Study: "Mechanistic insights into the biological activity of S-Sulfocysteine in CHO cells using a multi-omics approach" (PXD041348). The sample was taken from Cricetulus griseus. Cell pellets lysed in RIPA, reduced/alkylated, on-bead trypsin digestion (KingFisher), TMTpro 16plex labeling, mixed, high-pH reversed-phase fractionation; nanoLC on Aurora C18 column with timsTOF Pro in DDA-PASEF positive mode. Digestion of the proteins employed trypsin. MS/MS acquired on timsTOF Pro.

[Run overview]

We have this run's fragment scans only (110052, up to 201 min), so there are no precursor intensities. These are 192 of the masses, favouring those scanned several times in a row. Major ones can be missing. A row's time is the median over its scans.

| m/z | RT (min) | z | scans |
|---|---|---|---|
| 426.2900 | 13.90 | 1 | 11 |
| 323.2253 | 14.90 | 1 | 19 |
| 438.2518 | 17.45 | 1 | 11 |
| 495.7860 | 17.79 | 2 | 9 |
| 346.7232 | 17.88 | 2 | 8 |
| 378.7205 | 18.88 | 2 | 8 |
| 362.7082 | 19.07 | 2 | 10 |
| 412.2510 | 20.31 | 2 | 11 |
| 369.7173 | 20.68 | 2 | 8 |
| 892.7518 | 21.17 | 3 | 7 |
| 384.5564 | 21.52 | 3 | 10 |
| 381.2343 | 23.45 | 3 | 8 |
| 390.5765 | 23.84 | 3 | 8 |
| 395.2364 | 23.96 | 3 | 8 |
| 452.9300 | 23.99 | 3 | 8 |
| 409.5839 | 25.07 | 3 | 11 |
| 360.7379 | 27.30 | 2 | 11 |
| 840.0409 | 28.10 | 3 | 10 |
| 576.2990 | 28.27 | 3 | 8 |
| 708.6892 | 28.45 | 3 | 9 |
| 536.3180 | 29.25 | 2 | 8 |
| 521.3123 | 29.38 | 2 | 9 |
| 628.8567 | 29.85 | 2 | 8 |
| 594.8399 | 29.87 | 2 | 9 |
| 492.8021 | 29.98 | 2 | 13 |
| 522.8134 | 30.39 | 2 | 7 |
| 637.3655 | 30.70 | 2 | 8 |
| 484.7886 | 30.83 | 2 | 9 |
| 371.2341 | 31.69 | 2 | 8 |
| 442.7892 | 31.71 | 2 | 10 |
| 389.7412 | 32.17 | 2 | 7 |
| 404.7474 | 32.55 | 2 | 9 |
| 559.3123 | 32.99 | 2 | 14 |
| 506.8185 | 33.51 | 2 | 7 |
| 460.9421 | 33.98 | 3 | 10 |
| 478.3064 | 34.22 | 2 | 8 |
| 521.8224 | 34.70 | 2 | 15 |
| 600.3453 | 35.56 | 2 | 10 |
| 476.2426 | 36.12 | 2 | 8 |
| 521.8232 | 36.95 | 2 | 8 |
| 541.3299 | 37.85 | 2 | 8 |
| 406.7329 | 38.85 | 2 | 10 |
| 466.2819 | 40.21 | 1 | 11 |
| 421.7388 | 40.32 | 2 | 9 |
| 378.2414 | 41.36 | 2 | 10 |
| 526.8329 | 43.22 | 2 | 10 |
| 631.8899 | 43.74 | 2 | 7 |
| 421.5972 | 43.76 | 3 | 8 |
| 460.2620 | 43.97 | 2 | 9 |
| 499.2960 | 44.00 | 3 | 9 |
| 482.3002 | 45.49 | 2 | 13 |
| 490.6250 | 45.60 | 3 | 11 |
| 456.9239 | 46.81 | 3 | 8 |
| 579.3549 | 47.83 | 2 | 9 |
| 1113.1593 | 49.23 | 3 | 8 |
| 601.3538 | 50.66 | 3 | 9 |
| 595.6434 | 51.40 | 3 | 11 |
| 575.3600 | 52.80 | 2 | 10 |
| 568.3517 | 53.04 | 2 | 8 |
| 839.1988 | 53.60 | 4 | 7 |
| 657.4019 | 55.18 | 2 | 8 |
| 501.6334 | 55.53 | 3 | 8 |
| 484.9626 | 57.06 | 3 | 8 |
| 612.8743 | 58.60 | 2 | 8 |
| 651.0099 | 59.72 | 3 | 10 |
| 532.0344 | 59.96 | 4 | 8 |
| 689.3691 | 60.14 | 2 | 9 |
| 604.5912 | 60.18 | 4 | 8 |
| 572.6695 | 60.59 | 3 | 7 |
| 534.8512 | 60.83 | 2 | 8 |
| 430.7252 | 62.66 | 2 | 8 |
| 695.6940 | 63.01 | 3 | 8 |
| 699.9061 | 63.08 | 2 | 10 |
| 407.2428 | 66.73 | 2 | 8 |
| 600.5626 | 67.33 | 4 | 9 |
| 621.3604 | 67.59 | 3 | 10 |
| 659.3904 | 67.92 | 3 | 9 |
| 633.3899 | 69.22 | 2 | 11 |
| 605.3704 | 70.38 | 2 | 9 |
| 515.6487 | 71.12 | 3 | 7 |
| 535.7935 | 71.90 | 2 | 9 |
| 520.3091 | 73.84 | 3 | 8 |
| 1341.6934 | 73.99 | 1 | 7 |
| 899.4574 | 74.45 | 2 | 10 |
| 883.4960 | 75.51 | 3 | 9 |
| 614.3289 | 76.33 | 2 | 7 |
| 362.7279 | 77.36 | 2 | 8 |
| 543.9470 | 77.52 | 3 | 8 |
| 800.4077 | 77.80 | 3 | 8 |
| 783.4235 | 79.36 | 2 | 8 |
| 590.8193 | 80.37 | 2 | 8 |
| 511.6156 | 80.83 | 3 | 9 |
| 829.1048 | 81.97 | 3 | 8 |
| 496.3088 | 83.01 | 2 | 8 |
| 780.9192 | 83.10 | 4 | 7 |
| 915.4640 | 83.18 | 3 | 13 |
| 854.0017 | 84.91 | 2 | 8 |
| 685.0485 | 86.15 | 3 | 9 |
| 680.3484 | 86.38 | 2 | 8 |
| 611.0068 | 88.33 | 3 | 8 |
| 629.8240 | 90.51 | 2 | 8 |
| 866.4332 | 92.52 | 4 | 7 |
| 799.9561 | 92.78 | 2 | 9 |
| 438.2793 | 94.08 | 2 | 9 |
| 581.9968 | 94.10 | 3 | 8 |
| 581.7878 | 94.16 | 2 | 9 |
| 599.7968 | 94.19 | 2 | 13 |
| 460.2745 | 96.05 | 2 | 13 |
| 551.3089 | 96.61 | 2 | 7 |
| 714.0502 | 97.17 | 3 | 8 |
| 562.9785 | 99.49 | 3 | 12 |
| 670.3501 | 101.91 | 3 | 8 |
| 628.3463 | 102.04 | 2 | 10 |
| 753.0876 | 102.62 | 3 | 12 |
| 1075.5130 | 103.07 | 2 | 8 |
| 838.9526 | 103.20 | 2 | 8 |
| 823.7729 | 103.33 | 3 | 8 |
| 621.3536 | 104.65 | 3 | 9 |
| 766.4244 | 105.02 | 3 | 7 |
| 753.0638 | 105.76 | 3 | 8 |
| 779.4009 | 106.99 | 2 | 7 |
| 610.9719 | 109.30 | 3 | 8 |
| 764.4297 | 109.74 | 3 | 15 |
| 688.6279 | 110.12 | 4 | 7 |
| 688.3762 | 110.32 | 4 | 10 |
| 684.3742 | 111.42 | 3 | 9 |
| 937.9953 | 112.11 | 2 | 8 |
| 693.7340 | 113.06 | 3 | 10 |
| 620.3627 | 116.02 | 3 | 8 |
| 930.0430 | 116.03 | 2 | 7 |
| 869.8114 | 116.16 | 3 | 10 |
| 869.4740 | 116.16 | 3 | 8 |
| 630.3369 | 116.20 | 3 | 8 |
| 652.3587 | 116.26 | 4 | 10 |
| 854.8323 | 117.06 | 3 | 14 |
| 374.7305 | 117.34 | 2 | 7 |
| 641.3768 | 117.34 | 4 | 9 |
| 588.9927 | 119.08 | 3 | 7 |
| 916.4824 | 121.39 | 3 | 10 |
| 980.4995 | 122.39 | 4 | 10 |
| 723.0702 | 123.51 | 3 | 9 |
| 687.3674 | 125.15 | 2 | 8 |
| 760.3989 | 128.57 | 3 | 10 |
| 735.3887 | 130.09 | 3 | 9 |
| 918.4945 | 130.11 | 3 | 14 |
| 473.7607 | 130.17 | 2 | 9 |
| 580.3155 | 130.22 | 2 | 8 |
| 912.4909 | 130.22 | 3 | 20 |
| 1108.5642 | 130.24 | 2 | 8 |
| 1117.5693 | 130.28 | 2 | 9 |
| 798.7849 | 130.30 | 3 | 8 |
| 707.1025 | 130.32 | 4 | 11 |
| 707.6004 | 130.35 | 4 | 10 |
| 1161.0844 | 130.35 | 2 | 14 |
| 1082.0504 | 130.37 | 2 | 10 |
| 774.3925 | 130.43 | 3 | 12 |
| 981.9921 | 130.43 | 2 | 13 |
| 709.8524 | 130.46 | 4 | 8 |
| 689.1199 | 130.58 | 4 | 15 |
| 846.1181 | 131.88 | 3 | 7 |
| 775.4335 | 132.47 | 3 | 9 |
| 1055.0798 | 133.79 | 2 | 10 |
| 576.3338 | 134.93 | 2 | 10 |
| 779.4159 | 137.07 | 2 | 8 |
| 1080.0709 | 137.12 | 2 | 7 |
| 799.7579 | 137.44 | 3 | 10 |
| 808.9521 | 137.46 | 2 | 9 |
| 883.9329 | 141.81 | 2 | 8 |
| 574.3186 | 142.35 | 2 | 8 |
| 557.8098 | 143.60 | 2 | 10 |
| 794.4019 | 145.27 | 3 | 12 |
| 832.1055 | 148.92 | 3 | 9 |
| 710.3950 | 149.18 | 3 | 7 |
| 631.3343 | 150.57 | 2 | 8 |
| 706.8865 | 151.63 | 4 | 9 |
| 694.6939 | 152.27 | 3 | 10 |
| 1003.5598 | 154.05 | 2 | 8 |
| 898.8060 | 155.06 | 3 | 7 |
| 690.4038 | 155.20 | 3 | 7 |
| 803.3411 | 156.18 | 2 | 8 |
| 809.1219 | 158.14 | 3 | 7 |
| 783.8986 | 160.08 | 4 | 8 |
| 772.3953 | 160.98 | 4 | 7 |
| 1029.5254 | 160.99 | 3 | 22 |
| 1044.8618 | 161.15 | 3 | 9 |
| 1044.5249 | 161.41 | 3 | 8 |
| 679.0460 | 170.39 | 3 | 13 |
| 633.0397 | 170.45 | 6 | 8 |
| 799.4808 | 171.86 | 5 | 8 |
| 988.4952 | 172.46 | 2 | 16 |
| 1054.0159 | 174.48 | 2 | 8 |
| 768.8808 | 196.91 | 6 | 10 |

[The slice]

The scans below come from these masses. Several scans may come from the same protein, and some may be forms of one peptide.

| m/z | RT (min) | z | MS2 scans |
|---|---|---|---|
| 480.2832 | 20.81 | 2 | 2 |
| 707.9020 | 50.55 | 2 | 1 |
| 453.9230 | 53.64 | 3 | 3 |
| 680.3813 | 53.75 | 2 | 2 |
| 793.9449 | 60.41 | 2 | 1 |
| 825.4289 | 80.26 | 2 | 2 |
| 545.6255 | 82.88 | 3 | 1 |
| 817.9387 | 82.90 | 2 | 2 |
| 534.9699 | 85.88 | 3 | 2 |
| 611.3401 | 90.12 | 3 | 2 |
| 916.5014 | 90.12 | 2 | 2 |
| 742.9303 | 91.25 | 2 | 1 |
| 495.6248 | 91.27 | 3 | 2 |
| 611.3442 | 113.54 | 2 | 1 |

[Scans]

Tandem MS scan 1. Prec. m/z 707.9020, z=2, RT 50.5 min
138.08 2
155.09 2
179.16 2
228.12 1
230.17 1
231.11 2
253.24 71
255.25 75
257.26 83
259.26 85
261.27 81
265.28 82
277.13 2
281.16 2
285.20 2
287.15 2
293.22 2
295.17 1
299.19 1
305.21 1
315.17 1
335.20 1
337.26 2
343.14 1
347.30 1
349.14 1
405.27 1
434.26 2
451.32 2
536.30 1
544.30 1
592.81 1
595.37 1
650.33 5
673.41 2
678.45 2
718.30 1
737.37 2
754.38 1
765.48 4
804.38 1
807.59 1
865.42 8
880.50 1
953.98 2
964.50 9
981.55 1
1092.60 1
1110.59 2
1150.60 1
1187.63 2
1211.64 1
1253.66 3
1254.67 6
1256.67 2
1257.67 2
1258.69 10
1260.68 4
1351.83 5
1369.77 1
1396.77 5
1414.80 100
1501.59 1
Assignment: [+304.2071]-ETDSQVK[+304.2071] (probable, 90%)
Interpreted peaks:
305.21  whole tag
434.26  b1
451.32  y1
650.33  b3
678.45  y3
737.37  b4
765.48  y4
865.42  b5
880.50  y5
964.50  b6
981.55  y6
1414.80  precursor

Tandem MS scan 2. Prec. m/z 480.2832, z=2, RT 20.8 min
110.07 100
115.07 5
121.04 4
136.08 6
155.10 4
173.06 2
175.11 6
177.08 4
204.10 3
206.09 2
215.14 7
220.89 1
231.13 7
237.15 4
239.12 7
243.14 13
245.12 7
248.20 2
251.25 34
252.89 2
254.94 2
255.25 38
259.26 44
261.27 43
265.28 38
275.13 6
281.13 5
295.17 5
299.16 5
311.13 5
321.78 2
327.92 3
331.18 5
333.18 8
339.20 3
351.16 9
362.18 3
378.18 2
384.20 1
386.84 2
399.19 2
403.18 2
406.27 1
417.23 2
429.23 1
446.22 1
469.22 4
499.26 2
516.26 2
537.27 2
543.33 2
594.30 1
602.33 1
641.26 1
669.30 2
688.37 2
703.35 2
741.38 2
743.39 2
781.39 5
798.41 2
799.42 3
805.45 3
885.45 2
Assignment: unidentified

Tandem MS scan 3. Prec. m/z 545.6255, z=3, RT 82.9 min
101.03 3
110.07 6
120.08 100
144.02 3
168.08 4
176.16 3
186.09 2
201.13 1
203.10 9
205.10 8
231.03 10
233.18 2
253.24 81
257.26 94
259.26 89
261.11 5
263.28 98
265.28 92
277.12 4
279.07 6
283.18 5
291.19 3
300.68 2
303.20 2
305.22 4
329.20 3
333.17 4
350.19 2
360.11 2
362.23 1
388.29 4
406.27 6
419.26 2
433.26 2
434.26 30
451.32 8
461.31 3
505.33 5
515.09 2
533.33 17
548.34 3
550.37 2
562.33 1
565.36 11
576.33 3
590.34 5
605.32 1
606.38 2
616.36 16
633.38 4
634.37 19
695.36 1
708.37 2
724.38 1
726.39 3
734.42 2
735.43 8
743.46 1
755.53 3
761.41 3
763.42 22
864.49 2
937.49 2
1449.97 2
Assignment: [+304.2071]-EVTEFC[+57.0215]NK[+304.2071] (secure, 99%)
Interpreted peaks:
120.08  immonium F
283.18  y2++
305.22  whole tag
434.26  b1
451.32  y1
505.33  a2
533.33  b2
548.34  y2-NH3
565.36  y2
606.38  a3
616.36  b3-H2O
634.37  b3
708.37  y3-NH3
763.42  b4

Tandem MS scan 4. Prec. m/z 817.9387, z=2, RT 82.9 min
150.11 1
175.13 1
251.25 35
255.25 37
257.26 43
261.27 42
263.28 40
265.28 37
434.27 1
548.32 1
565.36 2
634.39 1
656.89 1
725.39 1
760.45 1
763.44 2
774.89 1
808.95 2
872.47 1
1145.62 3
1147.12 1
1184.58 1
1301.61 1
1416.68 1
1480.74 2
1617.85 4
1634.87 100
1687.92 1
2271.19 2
Assignment: [+304.2071]-EVTEFC[+57.0215]NK[+304.2071] (probable, 90%)
Interpreted peaks:
565.36  y2
725.39  y3
808.95  precursor-H2O++
872.47  y4
1184.58  y7-NH3
1634.87  precursor

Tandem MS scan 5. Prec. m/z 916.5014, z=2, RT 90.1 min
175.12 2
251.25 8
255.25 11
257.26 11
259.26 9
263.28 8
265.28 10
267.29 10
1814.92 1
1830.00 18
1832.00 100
Assignment: [+304.2071]-AVEGVC[+57.0215]PQTQAVLR (uncertain, 60%); alternatively none of these (uncertain, 40%)
Interpreted peaks:
175.12  y1
1832.00  precursor

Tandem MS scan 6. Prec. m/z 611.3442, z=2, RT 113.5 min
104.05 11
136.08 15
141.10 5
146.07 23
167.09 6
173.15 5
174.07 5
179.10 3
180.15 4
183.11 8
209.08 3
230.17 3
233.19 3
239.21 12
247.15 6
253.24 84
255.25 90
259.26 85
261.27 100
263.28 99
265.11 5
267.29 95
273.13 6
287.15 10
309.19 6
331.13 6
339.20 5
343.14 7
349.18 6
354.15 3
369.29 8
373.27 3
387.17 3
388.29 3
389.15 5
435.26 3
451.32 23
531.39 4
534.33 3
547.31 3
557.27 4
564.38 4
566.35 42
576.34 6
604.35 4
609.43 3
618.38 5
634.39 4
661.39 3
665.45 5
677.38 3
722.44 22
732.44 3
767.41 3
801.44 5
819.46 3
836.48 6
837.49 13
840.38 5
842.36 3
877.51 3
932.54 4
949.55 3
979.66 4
Assignment: [+42.0106]-MVLNGVDK[+304.2071] (secure, 99%)
Interpreted peaks:
104.05  immonium M
146.07  a1
273.13  b2
451.32  y1
557.27  b5
566.35  y2
722.44  y4
819.46  y5-NH3
836.48  y5
932.54  y6-NH3
949.55  y6

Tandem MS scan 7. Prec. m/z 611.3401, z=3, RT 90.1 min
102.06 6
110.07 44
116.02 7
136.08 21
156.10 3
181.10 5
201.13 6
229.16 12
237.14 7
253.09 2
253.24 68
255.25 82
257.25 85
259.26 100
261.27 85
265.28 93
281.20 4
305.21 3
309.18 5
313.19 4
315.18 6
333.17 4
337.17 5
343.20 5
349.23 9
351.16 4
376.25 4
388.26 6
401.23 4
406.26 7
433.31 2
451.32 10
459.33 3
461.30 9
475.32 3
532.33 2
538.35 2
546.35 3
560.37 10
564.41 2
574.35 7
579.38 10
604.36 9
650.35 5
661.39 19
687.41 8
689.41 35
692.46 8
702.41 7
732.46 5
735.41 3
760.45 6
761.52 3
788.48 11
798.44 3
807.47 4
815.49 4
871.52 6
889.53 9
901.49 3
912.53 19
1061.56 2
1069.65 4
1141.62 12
Assignment: [+304.2071]-AVEGVC[+57.0215]PQTQAVLR (favoured, 80%); alternatively none of these (outside chance, 20%)
Interpreted peaks:
102.06  immonium E
305.21  whole tag
376.25  b1
475.32  b2
604.36  b3
661.39  b4
687.41  y6
732.46  a5
760.45  b5
798.44  y7-NH3
815.49  y7
912.53  y8

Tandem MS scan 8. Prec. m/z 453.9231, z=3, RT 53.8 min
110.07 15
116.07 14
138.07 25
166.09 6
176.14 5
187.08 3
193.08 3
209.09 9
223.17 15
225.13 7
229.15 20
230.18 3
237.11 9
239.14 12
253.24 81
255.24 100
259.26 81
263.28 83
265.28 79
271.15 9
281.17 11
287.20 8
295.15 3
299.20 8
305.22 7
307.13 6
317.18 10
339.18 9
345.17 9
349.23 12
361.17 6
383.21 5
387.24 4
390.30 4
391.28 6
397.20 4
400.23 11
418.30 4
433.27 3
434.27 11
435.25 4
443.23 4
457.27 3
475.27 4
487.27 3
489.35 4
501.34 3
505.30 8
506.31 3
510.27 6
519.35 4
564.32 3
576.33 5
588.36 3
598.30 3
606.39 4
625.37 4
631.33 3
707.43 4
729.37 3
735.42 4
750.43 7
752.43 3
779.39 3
Assignment: [+304.2071]-LTSEPQPQR (probable, 90%)
Interpreted peaks:
390.30  a1
400.23  y3
418.30  b1
501.34  b2-H2O
519.35  b2
588.36  b3-H2O
606.39  b3
707.43  a4
735.42  b4

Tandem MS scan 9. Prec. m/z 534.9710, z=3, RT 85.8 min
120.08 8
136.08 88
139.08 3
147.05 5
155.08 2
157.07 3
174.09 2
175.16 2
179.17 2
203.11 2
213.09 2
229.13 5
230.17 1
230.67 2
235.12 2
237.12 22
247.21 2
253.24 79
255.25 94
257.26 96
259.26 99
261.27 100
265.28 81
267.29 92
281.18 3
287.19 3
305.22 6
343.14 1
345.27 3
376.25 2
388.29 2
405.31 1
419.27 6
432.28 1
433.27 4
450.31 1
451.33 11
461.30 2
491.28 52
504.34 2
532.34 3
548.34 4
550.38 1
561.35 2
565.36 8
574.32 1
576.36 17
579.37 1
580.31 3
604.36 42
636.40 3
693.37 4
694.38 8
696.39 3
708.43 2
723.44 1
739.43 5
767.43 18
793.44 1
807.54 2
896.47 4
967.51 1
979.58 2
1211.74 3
Assignment: [+304.2071]-ADLYEAANK[+304.2071] (secure, 99%)
Interpreted peaks:
136.08  immonium Y
305.22  whole tag
376.25  b1
451.33  y1
491.28  b2
548.34  y2-NH3
565.36  y2
576.36  a3
604.36  b3
636.40  y3
739.43  a4
767.43  b4
896.47  b5
967.51  b6

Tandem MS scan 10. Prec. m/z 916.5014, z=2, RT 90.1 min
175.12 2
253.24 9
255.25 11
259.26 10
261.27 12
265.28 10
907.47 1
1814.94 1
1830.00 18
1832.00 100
Assignment: [+304.2071]-AVEGVC[+57.0215]PQTQAVLR (uncertain, 60%); alternatively none of these (uncertain, 40%)
Interpreted peaks:
175.12  y1
1832.00  precursor

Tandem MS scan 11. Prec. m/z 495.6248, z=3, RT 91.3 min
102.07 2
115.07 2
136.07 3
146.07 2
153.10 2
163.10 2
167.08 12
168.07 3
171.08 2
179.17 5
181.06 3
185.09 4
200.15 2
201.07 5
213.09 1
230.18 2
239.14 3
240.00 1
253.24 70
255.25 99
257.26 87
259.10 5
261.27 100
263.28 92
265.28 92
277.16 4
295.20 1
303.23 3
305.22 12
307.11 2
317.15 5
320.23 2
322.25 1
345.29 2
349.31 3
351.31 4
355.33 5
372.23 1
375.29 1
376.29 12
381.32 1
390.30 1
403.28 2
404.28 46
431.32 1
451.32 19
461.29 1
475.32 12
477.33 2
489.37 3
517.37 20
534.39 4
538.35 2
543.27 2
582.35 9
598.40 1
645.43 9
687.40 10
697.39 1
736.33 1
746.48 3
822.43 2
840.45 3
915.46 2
Assignment: [+304.2071]-VLQEEMK[+304.2071] (probable, 95%)
Interpreted peaks:
305.22  whole tag
376.29  a1
404.28  b1
451.32  y1
489.37  a2
517.37  b2
582.35  y2
645.43  b3
822.43  y4-H2O
840.45  y4

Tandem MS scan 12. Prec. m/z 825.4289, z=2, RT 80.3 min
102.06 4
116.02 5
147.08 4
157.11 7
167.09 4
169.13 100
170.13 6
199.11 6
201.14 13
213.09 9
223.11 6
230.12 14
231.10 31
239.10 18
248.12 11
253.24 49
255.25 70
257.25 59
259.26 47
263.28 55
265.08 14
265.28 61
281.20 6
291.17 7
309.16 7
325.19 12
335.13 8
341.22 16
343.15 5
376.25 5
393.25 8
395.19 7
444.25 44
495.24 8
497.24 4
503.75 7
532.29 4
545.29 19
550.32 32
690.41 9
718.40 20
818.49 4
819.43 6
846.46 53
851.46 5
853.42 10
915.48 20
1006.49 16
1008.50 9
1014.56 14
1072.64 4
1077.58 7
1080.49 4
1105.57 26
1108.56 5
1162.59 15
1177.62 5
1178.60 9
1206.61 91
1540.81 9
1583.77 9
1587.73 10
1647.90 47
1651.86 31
Assignment: [+304.2071]-ASSPAQC[+57.0215]VTPVQT (secure, 99%)
Interpreted peaks:
230.12  y2-H2O
231.10  y2-NH3
248.12  y2
325.19  PVQ internal
376.25  b1
444.25  y4
545.29  y5
550.32  b3
690.41  a5
718.40  b5
846.46  b6
1006.49  b7
1105.57  b8
1206.61  b9

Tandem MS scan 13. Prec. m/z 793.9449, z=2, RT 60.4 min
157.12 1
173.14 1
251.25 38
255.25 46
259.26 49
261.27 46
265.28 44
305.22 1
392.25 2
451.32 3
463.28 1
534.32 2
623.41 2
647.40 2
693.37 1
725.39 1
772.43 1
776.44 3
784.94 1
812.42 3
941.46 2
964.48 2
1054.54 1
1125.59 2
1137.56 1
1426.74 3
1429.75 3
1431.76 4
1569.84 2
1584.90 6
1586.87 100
Assignment: [+304.2071]-ASTEVGDTAK[+304.2071] (probable, 90%)
Interpreted peaks:
451.32  y1
463.28  b2
623.41  y3
693.37  b4
784.94  precursor-H2O++
964.48  b7

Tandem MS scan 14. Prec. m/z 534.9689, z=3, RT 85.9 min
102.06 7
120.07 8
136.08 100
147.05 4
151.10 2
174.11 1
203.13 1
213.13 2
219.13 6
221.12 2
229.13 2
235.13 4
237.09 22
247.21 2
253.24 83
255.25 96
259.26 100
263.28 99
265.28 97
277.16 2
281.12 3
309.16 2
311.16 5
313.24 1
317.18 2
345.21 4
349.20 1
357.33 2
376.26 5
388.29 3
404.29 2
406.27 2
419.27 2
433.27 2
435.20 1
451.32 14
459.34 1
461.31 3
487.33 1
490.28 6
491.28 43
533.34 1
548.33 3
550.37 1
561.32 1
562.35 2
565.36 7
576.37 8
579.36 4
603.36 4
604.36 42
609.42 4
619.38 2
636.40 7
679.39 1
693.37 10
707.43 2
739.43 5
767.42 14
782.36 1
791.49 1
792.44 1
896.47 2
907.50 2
Same precursor as scan 9 and at about the same time. Shared peaks include that scan's b2, b3, b4, b5, y1, y2 and y3.
Assignment: [+304.2071]-ADLYEAANK[+304.2071] (secure, 99%)
Interpreted peaks:
102.06  immonium E
136.08  immonium Y
451.32  y1
491.28  b2
548.33  y2-NH3
565.36  y2
576.37  a3
604.36  b3
636.40  y3
707.43  y4
739.43  a4
767.42  b4
896.47  b5

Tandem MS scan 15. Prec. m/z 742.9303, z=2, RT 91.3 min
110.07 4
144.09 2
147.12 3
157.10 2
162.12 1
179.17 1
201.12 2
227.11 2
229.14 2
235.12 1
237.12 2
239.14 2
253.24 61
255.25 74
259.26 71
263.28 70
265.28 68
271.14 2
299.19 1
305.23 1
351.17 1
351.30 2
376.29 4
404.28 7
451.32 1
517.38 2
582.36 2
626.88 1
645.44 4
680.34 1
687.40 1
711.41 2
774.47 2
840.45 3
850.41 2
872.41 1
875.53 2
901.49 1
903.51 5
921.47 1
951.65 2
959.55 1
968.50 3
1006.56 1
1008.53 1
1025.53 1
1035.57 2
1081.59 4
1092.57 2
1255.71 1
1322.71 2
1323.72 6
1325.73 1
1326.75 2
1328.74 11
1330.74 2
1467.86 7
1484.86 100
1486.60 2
The same neutral mass as scan 11, in a different charge state and at about the same time. Recurring here: that scan's b1, b2, y1, y2 and y4.
Assignment: [+304.2071]-VLQEEMK[+304.2071] (probable, 90%)
Interpreted peaks:
376.29  a1
404.28  b1
451.32  y1
517.38  b2
582.36  y2
711.41  y3
774.47  b4
840.45  y4
903.51  b5
968.50  y5
1081.59  y6
1484.86  precursor

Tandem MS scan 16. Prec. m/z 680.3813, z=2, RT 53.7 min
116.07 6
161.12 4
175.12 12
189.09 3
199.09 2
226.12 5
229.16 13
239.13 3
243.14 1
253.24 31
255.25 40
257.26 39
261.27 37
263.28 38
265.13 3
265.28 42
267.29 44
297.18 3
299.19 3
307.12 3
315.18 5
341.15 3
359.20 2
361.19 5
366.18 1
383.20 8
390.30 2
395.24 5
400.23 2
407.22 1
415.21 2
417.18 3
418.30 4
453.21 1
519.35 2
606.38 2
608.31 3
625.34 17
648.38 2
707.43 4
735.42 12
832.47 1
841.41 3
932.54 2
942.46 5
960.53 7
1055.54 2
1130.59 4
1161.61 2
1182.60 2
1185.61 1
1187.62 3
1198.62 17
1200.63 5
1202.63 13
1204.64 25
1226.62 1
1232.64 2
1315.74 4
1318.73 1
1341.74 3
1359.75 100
The same neutral mass as scan 8, at another charge and at about the same time. Shared peaks include scan 8's b1, b2, b3, b4 and y3.
Assignment: [+304.2071]-LTSEPQPQR (probable, 90%)
Interpreted peaks:
175.12  y1
383.20  y3-NH3
390.30  a1
400.23  y3
418.30  b1
519.35  b2
606.38  b3
608.31  y5-NH3
625.34  y5
707.43  a4
735.42  b4
832.47  b5
841.41  y7
932.54  a6
942.46  y8
960.53  b6
1359.75  precursor

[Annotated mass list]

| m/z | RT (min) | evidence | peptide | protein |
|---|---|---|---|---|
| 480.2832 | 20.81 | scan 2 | not assigned | - |
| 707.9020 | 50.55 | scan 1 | [+304.2071]-ETDSQVK[+304.2071] | Efl1 |
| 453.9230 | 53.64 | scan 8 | [+304.2071]-LTSEPQPQR | Rab14 |
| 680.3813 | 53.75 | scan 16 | [+304.2071]-LTSEPQPQR | Rab14 |
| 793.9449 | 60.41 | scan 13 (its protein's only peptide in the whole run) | [+304.2071]-ASTEVGDTAK[+304.2071] | Ak4 (rests on one peptide) |
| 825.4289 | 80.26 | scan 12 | [+304.2071]-ASSPAQC[+57.0215]VTPVQT | Mtmr2 |
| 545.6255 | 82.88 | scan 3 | [+304.2071]-EVTEFC[+57.0215]NK[+304.2071] | Ptges2 |
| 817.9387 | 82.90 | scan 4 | [+304.2071]-EVTEFC[+57.0215]NK[+304.2071] | Ptges2 |
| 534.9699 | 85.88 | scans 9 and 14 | [+304.2071]-ADLYEAANK[+304.2071] | Ptges2 |
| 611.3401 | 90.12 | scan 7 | [+304.2071]-AVEGVC[+57.0215]PQTQAVLR (uncertain) | Efl1, if the peptide is right |
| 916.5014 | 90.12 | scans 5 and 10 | [+304.2071]-AVEGVC[+57.0215]PQTQAVLR (uncertain) | Efl1, if the peptide is right |
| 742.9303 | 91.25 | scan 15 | [+304.2071]-VLQEEMK[+304.2071] | Efl1 |
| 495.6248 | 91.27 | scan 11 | [+304.2071]-VLQEEMK[+304.2071] | Efl1 |
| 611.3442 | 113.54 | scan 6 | [+42.0106]-MVLNGVDK[+304.2071] | Efl1 |

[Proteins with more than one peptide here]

- Scans 1, 6, 11 and 15: 3 peptides of Elongation factor-like GTPase 1 (Efl1, A0A9J7FRL8). These scans cover residues 1-8, 193-199 and 1017-1023 of its 1127 residues. Scans 5, 7 and 10 may belong here too.
- Scans 3, 4, 9 and 14: 2 peptides of Prostaglandin E synthase 2 (Ptges2, A0A8C2M156). These scans cover residues 200-207 and 304-312 of its 382 residues.